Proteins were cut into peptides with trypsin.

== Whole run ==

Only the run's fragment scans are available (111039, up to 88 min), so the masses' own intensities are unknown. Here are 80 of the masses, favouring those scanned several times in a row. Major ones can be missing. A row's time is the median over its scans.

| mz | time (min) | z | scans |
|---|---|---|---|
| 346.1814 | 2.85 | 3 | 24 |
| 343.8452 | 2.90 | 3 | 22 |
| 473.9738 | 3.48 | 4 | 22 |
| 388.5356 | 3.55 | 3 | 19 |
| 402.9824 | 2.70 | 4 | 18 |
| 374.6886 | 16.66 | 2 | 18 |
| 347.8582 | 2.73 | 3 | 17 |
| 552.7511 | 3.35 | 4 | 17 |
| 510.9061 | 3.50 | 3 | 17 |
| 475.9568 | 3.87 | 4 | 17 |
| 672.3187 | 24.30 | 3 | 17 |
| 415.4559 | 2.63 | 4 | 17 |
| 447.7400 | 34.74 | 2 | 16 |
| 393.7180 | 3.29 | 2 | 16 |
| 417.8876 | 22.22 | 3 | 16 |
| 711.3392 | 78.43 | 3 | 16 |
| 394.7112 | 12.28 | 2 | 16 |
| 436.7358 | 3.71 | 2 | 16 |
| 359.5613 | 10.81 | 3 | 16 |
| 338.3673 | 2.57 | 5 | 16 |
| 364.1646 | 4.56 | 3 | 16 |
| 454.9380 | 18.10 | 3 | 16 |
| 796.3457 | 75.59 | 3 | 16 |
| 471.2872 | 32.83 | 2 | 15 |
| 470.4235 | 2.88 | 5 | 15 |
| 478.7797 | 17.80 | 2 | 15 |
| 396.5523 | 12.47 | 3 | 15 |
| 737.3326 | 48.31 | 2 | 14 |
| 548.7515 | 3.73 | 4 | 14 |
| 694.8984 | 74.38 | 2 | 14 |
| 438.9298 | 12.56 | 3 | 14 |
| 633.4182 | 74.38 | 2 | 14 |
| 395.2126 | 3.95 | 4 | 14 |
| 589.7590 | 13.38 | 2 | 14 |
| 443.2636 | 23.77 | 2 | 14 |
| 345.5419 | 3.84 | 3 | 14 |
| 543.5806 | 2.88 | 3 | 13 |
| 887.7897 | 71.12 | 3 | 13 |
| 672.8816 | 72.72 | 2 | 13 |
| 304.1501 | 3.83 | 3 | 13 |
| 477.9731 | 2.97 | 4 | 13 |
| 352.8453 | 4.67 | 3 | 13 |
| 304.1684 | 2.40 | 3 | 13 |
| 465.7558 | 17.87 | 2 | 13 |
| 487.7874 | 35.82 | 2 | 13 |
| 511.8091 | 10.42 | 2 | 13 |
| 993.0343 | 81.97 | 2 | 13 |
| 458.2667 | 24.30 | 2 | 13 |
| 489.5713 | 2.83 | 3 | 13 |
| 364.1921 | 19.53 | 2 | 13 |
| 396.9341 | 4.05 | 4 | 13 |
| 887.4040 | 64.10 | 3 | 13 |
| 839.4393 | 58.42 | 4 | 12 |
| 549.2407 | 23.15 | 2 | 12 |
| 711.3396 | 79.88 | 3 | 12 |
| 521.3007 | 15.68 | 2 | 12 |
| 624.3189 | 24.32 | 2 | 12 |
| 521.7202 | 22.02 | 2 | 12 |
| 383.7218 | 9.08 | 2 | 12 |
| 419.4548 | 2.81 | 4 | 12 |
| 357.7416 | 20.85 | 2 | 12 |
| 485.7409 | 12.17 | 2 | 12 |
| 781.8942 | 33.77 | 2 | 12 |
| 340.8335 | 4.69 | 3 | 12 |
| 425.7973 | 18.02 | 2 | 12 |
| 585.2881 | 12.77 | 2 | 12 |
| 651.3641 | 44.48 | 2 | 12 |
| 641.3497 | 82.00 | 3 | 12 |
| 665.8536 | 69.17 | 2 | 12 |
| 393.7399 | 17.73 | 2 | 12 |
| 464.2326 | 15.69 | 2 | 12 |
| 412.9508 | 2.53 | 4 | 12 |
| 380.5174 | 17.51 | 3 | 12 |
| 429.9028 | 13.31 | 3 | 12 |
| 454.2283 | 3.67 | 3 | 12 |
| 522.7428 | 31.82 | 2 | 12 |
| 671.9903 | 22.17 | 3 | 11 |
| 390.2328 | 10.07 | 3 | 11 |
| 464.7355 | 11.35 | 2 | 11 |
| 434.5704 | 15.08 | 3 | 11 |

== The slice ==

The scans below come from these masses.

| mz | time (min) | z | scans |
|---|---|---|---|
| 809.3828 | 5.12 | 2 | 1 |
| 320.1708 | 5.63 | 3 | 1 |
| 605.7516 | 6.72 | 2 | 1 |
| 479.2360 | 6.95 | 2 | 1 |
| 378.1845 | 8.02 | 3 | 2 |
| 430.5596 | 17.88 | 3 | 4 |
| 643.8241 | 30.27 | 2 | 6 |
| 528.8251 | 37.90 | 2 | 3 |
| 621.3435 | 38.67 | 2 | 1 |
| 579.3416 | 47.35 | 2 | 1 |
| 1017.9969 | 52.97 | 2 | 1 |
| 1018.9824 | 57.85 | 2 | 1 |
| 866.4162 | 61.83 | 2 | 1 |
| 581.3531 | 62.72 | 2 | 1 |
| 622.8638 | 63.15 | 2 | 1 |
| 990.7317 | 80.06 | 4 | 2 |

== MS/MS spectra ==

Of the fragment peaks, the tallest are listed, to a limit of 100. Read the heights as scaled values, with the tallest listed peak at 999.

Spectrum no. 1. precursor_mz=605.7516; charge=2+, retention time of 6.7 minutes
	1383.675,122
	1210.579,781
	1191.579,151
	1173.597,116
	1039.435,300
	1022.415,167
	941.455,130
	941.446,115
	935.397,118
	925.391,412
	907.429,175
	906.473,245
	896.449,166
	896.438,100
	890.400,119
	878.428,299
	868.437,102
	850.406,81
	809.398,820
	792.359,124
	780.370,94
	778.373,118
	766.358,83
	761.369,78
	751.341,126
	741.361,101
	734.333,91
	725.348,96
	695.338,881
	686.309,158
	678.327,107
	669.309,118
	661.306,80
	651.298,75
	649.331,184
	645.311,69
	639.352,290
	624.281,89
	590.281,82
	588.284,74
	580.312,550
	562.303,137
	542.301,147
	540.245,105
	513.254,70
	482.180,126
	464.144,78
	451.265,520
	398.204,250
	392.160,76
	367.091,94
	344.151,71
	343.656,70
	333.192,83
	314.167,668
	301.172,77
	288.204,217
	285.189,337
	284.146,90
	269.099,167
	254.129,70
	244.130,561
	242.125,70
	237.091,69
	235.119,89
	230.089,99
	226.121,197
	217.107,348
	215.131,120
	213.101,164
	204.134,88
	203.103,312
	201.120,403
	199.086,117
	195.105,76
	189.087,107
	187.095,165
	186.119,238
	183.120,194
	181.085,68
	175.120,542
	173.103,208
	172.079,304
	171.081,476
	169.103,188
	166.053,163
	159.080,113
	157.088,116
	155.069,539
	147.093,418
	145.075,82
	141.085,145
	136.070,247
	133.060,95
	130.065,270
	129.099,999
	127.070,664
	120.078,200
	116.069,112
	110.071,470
Candidate: GNNDDN[Deamidated]EYLR
Confidence: confident
Assignments:
* 695.338 = y5+
* 580.312 = y4+
* 175.120 = y1+
* 451.265 = y3+
* 925.391 = y7+
* 1039.435 = y8+
* 288.204 = y2+
* 1022.415 = y8-NH3+
* 562.303 = y4-H2O+
* 792.359 = y6-H2O+

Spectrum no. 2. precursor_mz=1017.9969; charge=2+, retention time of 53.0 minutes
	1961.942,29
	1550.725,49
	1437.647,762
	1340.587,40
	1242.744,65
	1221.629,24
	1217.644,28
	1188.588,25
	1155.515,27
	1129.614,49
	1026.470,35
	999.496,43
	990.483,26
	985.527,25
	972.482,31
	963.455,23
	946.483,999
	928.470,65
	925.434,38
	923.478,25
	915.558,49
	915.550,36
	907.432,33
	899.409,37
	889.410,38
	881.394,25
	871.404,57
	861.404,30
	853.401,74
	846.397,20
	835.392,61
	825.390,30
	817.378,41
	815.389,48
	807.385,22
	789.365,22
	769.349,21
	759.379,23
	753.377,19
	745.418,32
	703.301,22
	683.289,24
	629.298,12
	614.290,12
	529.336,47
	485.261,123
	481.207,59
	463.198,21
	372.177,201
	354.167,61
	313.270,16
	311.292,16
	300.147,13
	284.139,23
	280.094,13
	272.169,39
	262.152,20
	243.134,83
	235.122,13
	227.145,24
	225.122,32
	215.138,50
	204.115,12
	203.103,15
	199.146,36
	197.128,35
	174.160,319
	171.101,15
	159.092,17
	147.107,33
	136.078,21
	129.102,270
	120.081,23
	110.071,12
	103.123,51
Candidate: ELEIIPGQETLEEYESR
Confidence: confident
Assignments:
* 1437.647 = y12+
* 372.177 = b3+
* 485.261 = b4+
* 243.134 = b2+
* 354.167 = b3-H2O+
* 215.138 = a2+
* 1550.725 = y13+
* 1340.587 = y11+
* 925.434 = y7+
* 1026.470 = y8+
* 907.432 = y7-H2O+
* 225.122 = b2-H2O+
* 1155.515 = y9+
* 683.289 = y5+
* 136.078 = imm. Y
* 262.152 = y2+

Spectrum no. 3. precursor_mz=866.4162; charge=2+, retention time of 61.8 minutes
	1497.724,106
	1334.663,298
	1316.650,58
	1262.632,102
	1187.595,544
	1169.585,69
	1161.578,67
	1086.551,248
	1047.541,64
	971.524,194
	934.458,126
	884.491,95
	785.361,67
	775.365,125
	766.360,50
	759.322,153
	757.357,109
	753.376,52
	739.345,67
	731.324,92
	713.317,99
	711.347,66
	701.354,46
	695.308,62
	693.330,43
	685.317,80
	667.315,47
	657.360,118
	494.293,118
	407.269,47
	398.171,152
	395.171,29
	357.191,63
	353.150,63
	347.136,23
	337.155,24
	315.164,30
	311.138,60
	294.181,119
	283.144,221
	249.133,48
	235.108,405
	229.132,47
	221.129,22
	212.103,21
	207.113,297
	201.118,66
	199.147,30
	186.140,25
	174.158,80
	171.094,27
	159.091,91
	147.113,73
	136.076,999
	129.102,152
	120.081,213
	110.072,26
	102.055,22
Candidate: YAYFTDSLNYSIFK
Confidence: confident
Assignments:
* 136.076 = imm. Y
* 1187.595 = y10+
* 235.108 = b2+
* 1334.663 = y11+
* 207.113 = a2+
* 1086.551 = y9+
* 283.144 = int YF-CO
* 120.081 = imm. F
* 971.524 = y8+
* 398.171 = b3+
* 129.102 = y1-H2O+
* 294.181 = y2+
* 494.293 = y4+
* 657.360 = y5+
* 1497.724 = y12+
* 884.491 = y7+
* 147.113 = y1+
* 1169.585 = y10-H2O+
* 311.138 = int YF
* 1316.650 = y11-H2O+
* 407.269 = y3+
* 315.164 = int SLN

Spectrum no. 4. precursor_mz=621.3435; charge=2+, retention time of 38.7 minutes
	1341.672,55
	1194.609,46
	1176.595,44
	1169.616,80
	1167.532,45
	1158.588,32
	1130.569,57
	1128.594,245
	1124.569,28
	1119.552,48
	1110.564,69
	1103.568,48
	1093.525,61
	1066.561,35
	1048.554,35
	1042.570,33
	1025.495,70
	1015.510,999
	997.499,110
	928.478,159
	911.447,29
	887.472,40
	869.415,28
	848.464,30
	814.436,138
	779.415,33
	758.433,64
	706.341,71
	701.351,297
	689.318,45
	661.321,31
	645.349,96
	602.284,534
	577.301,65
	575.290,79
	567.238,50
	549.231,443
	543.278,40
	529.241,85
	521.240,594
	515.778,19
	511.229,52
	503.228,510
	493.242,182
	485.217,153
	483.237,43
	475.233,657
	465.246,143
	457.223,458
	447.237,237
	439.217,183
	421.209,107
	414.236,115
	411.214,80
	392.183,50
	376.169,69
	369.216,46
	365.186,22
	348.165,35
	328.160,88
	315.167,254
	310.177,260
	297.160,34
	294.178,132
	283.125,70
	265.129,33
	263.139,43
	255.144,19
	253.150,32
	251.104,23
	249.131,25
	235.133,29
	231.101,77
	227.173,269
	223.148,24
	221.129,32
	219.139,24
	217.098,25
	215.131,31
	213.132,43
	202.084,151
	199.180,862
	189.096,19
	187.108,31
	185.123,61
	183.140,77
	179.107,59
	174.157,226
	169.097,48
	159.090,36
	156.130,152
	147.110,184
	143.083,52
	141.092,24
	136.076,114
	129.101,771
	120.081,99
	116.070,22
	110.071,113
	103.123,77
Candidate: ILSNLVYEYK
Confidence: confident
Assignments:
* 1015.510 = y8+
* 199.180 = a2+
* 129.101 = y1-H2O+
* 602.284 = y4+
* 701.351 = y5+
* 227.173 = b2+
* 310.177 = y2+
* 315.167 = int LSN
* 1128.594 = y9+
* 147.110 = y1+
* 439.217 = y3+
* 928.478 = y7+
* 814.436 = y6+
* 414.236 = int SNLV
* 136.076 = imm. Y
* 997.499 = y8-H2O+
* 421.209 = y3-H2O+
* 392.183 = int VYE
* 911.447 = y7-NH3+

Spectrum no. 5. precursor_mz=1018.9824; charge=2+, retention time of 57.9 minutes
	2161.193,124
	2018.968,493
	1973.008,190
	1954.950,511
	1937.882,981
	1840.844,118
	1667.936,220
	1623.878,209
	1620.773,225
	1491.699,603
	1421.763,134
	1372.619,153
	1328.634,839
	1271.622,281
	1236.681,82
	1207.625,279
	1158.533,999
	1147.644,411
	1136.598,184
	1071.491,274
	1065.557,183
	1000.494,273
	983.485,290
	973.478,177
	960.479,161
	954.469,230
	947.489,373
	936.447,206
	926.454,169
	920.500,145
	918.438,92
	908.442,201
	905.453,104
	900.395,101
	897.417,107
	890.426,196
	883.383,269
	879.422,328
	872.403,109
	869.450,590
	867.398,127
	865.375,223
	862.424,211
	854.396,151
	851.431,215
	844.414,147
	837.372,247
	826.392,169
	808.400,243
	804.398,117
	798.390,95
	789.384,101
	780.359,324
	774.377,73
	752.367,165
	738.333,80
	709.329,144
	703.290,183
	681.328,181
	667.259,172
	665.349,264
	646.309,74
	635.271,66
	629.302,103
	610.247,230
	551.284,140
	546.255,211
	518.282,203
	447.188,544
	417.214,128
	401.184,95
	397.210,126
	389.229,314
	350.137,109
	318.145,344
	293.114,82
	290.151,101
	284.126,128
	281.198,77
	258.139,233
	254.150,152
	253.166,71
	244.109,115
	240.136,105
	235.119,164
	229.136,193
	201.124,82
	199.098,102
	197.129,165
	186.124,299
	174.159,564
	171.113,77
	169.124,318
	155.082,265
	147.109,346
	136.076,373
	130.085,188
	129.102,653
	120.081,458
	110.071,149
Candidate: VPGYEYGISSDGFFELEK
Confidence: confident
Assignments:
* 1158.533 = y10+
* 1937.882 = y17+
* 1328.634 = y12+
* 129.102 = y1-H2O+
* 1491.699 = y13+
* 869.450 = y7+
* 447.188 = int PGYE
* 120.081 = imm. F
* 136.076 = imm. Y
* 318.145 = int PGY
* 879.422 = b8+
* 1271.622 = y11+
* 1071.491 = y9+
* 665.349 = y5+
* 610.247 = int PGYEY
* 1620.773 = y14+
* 851.431 = y7-H2O+
* 546.255 = b5+
* 518.282 = y4+
* 130.085 = y1-NH3+
* 681.328 = a6+
* 197.129 = b2+
* 1372.619 = b13+
* 254.150 = b3+
* 709.329 = b6+
* 417.214 = b4+
* 1840.844 = y16+
* 350.137 = int GYE

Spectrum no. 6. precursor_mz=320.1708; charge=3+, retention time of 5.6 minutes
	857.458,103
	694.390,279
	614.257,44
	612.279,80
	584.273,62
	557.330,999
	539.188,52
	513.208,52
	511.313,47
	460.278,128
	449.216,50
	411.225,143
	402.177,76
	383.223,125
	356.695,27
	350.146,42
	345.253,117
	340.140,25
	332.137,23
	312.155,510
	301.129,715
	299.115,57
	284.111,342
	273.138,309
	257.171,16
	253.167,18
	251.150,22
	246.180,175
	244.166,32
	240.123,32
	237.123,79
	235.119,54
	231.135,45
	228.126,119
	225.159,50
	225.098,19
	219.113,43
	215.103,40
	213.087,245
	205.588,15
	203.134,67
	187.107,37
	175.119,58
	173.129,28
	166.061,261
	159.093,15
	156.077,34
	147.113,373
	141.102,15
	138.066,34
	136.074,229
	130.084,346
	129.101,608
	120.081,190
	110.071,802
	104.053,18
Candidate: TYHPDVVK
Confidence: confident
Assignments:
* 557.330 = y5+
* 110.071 = imm. H
* 301.129 = int YH
* 129.101 = y1-H2O+
* 312.155 = int PDV
* 147.113 = y1+
* 130.084 = y1-NH3+
* 694.390 = y6+
* 213.087 = int PD
* 136.074 = imm. Y
* 246.180 = y2+
* 411.225 = int PDVV
* 460.278 = y4+
* 345.253 = y3+
* 857.458 = y7+
* 237.123 = a2+
* 402.177 = b3+
* 235.119 = int HP
* 513.208 = int YHPD
* 449.216 = int HPDV
* 614.257 = b5+
* 350.146 = int HPD
* 215.103 = int DV
* 187.107 = int DV-CO
* 173.129 = y3++

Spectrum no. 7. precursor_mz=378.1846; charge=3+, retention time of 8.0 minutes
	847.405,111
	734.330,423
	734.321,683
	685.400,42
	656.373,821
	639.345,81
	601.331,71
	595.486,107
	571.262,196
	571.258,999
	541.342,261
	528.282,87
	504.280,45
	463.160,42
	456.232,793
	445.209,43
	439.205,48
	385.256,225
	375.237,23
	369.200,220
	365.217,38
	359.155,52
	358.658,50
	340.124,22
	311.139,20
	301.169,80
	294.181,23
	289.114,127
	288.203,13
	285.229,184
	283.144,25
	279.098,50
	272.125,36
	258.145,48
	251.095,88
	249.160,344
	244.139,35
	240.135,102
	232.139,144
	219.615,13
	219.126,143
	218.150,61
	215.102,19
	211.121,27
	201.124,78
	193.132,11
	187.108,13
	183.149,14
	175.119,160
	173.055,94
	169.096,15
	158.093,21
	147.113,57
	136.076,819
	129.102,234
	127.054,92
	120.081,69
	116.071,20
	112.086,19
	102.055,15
Candidate: DGILYDSHGR
Confidence: confident
Assignments:
* 571.258 = y5+
* 136.076 = imm. Y
* 456.232 = y4+
* 734.321 = y6+
* 369.200 = y3+
* 175.119 = y1+
* 232.139 = y2+
* 847.405 = y7+
* 173.055 = b2+
* 359.155 = y6-NH3++
* 279.098 = int YD
* 358.658 = y6-H2O++
* 258.145 = a3+
* 439.205 = y4-NH3+
* 340.124 = int DSH
* 158.093 = y1-NH3+
* 112.086 = imm. R-NH3
* 219.615 = y4-H2O++

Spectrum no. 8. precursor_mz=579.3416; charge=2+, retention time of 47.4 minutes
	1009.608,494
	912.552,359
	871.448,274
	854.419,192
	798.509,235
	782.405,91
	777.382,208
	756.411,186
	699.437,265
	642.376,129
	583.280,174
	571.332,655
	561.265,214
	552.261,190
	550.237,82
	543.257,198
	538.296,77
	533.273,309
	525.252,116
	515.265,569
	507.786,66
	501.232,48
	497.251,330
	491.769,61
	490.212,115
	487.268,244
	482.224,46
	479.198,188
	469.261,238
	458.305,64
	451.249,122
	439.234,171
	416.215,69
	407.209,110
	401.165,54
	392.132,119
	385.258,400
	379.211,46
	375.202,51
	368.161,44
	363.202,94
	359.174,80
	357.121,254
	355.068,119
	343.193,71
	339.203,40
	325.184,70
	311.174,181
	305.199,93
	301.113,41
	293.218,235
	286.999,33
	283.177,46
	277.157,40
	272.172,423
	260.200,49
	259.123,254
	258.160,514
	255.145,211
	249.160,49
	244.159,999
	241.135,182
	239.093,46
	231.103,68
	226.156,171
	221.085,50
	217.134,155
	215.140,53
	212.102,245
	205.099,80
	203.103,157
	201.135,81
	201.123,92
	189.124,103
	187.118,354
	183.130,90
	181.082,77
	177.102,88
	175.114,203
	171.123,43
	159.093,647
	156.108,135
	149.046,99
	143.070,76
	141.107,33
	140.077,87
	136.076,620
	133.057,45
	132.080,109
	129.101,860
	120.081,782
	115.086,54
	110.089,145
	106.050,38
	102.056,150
Candidate: FPNVQITLPK via the M+1 peak
Confidence: likely
Assignments:
* 129.101 = y1-H2O+
* 120.081 = imm. F
* 1009.608 = y9+
* 912.552 = y8+
* 699.437 = y6+
* 798.509 = y7+
* 226.156 = y2-H2O+
* 217.134 = a2+
* 359.174 = b3+
* 458.305 = y4+

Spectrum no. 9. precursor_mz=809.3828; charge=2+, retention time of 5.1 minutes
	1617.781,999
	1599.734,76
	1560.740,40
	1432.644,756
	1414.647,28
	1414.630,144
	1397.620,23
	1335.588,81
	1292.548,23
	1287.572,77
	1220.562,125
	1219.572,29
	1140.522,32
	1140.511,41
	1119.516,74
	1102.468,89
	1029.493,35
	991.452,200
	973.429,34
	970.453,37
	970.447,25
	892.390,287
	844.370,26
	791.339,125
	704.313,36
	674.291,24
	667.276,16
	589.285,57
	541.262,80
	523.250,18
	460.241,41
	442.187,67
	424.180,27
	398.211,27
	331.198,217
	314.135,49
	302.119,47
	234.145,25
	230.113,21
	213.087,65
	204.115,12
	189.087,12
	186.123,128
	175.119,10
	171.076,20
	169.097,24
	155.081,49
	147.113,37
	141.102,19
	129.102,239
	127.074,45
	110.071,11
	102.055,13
Candidate: GKPDTQVTSDEEPSK
Confidence: confident
Assignments:
* 1432.644 = y13+
* 892.390 = y8+
* 129.102 = y1-H2O+
* 331.198 = y3+
* 991.452 = y9+
* 1414.630 = y13-H2O+
* 186.123 = b2+
* 791.339 = y7+
* 1220.562 = y11+
* 1335.588 = y12+
* 541.262 = int PDTQV
* 1287.572 = b12+
* 1119.516 = y10+
* 213.087 = int PD
* 589.285 = y5+
* 314.135 = int PDT
* 460.241 = y4+
* 1560.740 = y14+
* 147.113 = y1+
* 704.313 = y6+
* 1029.493 = b10+
* 1140.522 = b11-H2O+
* 234.145 = y2+
* 169.097 = b2-NH3+
* 230.113 = int TQ
* 171.076 = int TS-H2O
* 102.055 = imm. E
* 189.087 = int TS

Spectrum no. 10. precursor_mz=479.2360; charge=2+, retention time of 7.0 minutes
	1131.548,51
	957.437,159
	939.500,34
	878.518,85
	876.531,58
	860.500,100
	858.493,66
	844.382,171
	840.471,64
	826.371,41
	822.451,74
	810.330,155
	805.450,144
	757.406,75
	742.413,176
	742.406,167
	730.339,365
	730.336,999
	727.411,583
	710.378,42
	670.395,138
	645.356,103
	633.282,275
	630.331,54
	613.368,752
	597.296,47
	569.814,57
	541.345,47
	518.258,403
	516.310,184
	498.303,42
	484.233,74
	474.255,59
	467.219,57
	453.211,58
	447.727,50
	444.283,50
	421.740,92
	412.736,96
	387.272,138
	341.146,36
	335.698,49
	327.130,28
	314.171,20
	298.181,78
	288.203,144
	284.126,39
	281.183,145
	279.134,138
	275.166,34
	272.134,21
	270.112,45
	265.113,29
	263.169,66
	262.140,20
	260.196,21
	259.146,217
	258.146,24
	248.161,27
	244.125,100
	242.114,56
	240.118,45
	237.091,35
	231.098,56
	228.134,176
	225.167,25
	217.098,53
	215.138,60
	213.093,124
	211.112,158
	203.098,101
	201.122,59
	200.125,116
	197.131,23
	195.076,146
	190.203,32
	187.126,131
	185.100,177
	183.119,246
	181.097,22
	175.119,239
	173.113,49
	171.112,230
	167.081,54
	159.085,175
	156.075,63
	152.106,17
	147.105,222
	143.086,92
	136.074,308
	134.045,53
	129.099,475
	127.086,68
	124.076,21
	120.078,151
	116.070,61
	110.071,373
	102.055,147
Candidate: INPDDRID
Confidence: confident
Assignments:
* 730.336 = y6+
* 518.258 = y4+
* 633.282 = y5+
* 228.134 = b2+
* 844.382 = y7+
* 134.045 = y1+
* 826.371 = y7-H2O+

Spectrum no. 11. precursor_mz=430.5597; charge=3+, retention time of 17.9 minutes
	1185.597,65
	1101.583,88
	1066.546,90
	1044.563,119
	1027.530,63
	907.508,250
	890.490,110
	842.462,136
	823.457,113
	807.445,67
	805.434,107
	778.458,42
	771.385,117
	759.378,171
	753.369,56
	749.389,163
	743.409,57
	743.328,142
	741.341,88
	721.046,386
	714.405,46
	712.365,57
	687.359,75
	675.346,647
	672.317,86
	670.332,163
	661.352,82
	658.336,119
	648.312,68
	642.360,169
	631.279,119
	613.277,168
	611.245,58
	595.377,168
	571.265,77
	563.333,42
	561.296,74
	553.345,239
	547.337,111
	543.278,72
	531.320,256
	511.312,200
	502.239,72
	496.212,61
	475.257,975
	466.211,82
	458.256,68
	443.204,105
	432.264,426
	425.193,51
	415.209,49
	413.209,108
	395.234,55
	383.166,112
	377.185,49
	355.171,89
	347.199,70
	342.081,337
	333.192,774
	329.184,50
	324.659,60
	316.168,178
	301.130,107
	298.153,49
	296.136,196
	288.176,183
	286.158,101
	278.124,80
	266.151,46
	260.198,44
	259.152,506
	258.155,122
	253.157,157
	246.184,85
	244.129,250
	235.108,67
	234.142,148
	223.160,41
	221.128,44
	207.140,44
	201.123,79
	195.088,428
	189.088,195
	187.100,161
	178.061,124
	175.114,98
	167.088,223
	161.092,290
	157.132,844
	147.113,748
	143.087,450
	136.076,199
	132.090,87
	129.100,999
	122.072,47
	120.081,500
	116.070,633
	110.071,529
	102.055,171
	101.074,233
Candidate: STGHFTQVVWK
Confidence: confident
Assignments:
* 333.192 = y2+
* 147.113 = y1+
* 110.071 = imm. H
* 120.081 = imm. F
* 432.264 = y3+
* 161.092 = a2+
* 531.320 = y4+
* 907.508 = y7+
* 296.136 = int TGH
* 189.088 = b2+
* 316.168 = y2-NH3+
* 642.360 = y5-NH3+
* 613.277 = b6-H2O+
* 631.279 = b6+
* 1044.563 = y8+
* 383.166 = b4+
* 890.490 = y7-NH3+
* 443.204 = int TGHF
* 355.171 = a4+
* 741.341 = b7-H2O+
* 1101.583 = y9+
* 278.124 = int TGH-H2O
* 1185.597 = y10-NH3+
* 1027.530 = y8-NH3+
* 743.409 = y6-NH3+
* 329.184 = int TQV
* 377.185 = int FTQ

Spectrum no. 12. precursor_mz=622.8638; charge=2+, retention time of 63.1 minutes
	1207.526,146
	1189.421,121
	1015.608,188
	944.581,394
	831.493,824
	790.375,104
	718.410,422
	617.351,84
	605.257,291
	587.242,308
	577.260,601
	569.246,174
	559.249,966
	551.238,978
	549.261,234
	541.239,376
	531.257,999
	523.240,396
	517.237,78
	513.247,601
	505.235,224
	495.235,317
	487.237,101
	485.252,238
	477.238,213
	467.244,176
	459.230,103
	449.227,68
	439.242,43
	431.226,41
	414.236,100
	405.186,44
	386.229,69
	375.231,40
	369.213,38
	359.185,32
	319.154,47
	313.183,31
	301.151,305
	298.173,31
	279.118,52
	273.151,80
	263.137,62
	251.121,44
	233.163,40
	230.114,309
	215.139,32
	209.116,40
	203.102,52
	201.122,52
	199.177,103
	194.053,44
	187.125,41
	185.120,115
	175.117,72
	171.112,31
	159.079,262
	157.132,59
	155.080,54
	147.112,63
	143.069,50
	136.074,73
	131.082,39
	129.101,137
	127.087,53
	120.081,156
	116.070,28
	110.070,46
Candidate: TGAAILTELLSR
Confidence: confident
Assignments:
* 831.493 = y7+
* 718.410 = y6+
* 944.581 = y8+
* 230.114 = b3+
* 301.151 = b4+
* 159.079 = b2+
* 1015.608 = y9+
* 414.236 = b5+
* 617.351 = y5+
* 175.117 = y1+
* 375.231 = y3+
* 131.082 = a2+

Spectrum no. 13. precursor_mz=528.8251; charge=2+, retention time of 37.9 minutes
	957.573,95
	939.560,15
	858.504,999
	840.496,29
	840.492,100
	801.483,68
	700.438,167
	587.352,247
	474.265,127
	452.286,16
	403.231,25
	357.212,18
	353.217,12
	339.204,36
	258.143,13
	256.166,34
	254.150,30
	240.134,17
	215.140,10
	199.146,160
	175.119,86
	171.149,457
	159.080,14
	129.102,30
Candidate: VVGTIIALDR
Confidence: confident
Assignments:
* 858.504 = y8+
* 171.149 = a2+
* 587.352 = y5+
* 700.438 = y6+
* 199.146 = b2+
* 474.265 = y4+
* 840.492 = y8-H2O+
* 957.573 = y9+
* 175.119 = y1+
* 801.483 = y7+
* 339.204 = b4-H2O+
* 256.166 = b3+
* 403.231 = y3+
* 357.212 = b4+
* 240.134 = int VGT-H2O
* 452.286 = b5-H2O+
* 939.560 = y9-H2O+
* 258.143 = int VGT
* 215.140 = int TI

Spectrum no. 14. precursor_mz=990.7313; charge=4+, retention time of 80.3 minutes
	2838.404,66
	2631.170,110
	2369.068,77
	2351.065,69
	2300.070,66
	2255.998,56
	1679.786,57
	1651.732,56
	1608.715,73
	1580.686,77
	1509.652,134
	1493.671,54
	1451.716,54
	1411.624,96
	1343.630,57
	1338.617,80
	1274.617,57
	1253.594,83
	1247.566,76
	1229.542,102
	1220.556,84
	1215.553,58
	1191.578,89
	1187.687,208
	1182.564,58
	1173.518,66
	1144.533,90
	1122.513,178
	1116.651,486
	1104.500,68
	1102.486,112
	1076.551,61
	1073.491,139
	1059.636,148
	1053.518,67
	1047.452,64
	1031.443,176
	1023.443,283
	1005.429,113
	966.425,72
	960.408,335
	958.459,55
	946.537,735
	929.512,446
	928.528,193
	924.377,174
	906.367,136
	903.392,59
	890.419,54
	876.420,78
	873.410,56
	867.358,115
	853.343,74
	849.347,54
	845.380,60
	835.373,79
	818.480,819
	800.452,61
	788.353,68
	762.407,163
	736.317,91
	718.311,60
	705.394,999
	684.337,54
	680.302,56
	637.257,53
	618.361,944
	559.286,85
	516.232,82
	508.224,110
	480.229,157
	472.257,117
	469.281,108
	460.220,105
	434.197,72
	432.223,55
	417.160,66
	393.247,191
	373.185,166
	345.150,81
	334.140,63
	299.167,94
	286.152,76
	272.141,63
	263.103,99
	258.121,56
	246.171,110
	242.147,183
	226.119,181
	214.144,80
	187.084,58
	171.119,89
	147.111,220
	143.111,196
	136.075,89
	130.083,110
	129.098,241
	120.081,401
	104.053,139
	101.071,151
Candidate: GVMGYTEDAVVSSDFLGDTHSSIFDAAAGIQLSPQFVK
Confidence: probable
Assignments:
* 705.394 = y6+
* 618.361 = y5+
* 818.480 = y7+
* 946.537 = y8+
* 1116.651 = y10+
* 929.512 = y8-NH3+
* 120.081 = imm. F
* 1023.443 = b10+
* 147.111 = y1+
* 1187.687 = y11+
* 928.528 = y8-H2O+
* 393.247 = y3+
* 226.119 = int PQ
* 1122.513 = b11+
* 924.377 = b9+
* 480.229 = a5+
* 101.071 = imm. Q
* 1059.636 = y9+
* 104.053 = imm. M
* 906.367 = b9-H2O+
* 472.257 = int PQFV
* 1005.429 = b10-H2O+
* 508.224 = b5+
* 2631.170 = b25+
* 460.220 = int SPQF
* 263.103 = int DF
* 1411.624 = b14+
* 136.075 = imm. Y
* 2369.068 = b23+
* 853.343 = b8+
* 2351.065 = b23-H2O+
* 1104.500 = b11-H2O+
* 417.160 = int TEDA
* 2838.404 = y27+
* 334.140 = int FDA
* 800.452 = y7-H2O+
* 2255.998 = b22+

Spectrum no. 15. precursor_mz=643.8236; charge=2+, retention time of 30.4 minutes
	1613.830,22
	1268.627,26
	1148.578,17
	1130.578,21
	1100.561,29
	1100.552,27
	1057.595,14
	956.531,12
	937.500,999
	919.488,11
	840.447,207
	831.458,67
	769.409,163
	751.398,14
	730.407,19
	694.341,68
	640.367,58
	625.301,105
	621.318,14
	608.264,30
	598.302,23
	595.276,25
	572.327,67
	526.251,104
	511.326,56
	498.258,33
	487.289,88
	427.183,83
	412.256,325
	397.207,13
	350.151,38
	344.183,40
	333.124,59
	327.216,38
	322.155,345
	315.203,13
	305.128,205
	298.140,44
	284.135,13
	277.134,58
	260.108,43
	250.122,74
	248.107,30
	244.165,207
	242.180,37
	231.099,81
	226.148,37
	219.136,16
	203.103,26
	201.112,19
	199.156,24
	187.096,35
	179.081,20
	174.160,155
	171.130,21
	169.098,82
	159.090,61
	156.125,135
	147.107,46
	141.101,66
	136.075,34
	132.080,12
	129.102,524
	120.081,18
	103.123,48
Candidate: WYPAEEVPAPK
Confidence: confident
Assignments:
* 937.500 = y9+
* 129.102 = y1-H2O+
* 322.155 = a2+
* 412.256 = y4+
* 244.165 = y2+
* 840.447 = y8+
* 769.409 = y7+
* 526.251 = int PAEEV
* 427.183 = int PAEE
* 169.098 = int PA
* 141.101 = int PA-CO
* 159.090 = imm. W
* 640.367 = y6+
* 511.326 = y5+
* 298.140 = int PAE
* 350.151 = b2+
* 136.075 = imm. Y
* 1100.561 = y10+
* 751.398 = y7-H2O+
* 315.203 = y3+
* 397.207 = int EVPA
* 919.488 = y9-H2O+

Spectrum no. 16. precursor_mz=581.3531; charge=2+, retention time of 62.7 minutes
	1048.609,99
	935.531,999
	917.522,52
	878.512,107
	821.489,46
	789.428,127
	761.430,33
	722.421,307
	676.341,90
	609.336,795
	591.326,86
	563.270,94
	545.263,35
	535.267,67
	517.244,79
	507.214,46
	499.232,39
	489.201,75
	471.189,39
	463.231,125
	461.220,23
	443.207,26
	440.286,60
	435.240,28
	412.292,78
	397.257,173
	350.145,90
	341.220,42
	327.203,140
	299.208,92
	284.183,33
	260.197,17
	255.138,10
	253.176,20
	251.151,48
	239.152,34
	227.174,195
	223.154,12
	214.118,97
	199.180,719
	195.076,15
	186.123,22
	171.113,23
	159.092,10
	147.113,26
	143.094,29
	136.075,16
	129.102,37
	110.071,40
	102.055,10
Candidate: LLGGVIPDHLK
Confidence: confident
Assignments:
* 935.531 = y9+
* 609.336 = y5+
* 199.180 = a2+
* 722.421 = y6+
* 227.174 = b2+
* 397.257 = y3+
* 327.203 = int LGGV
* 463.231 = int IPDH
* 878.512 = y8+
* 1048.609 = y10+
* 214.118 = int GGV
* 350.145 = int PDH
* 591.326 = y5-H2O+
* 412.292 = a5+
* 440.286 = b5+
* 917.522 = y9-H2O+
* 251.151 = int HL
* 821.489 = y7+
* 341.220 = b4+
* 110.071 = imm. H
* 129.102 = y1-H2O+
* 147.113 = y1+
* 171.113 = int LG
* 260.197 = y2+
* 223.154 = int HL-CO

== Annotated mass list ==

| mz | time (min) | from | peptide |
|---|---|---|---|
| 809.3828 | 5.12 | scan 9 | GKPDTQVTSDEEPSK |
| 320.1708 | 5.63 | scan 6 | TYHPDVVK |
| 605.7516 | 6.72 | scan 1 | GNNDDN[Deamidated]EYLR |
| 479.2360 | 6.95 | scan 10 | INPDDRID |
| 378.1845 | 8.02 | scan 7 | DGILYDSHGR |
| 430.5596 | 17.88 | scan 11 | STGHFTQVVWK |
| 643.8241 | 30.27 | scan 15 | WYPAEEVPAPK |
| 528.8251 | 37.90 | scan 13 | VVGTIIALDR |
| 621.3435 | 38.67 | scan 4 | ILSNLVYEYK |
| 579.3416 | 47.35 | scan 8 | FPNVQITLPK via the M+1 peak (uncertain) |
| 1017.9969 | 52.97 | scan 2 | ELEIIPGQETLEEYESR |
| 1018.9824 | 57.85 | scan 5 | VPGYEYGISSDGFFELEK |
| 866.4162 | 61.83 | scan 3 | YAYFTDSLNYSIFK |
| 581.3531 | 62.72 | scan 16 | LLGGVIPDHLK |
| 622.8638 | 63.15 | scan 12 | TGAAILTELLSR |
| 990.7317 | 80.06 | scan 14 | GVMGYTEDAVVSSDFLGDTHSSIFDAAAGIQLSPQFVK |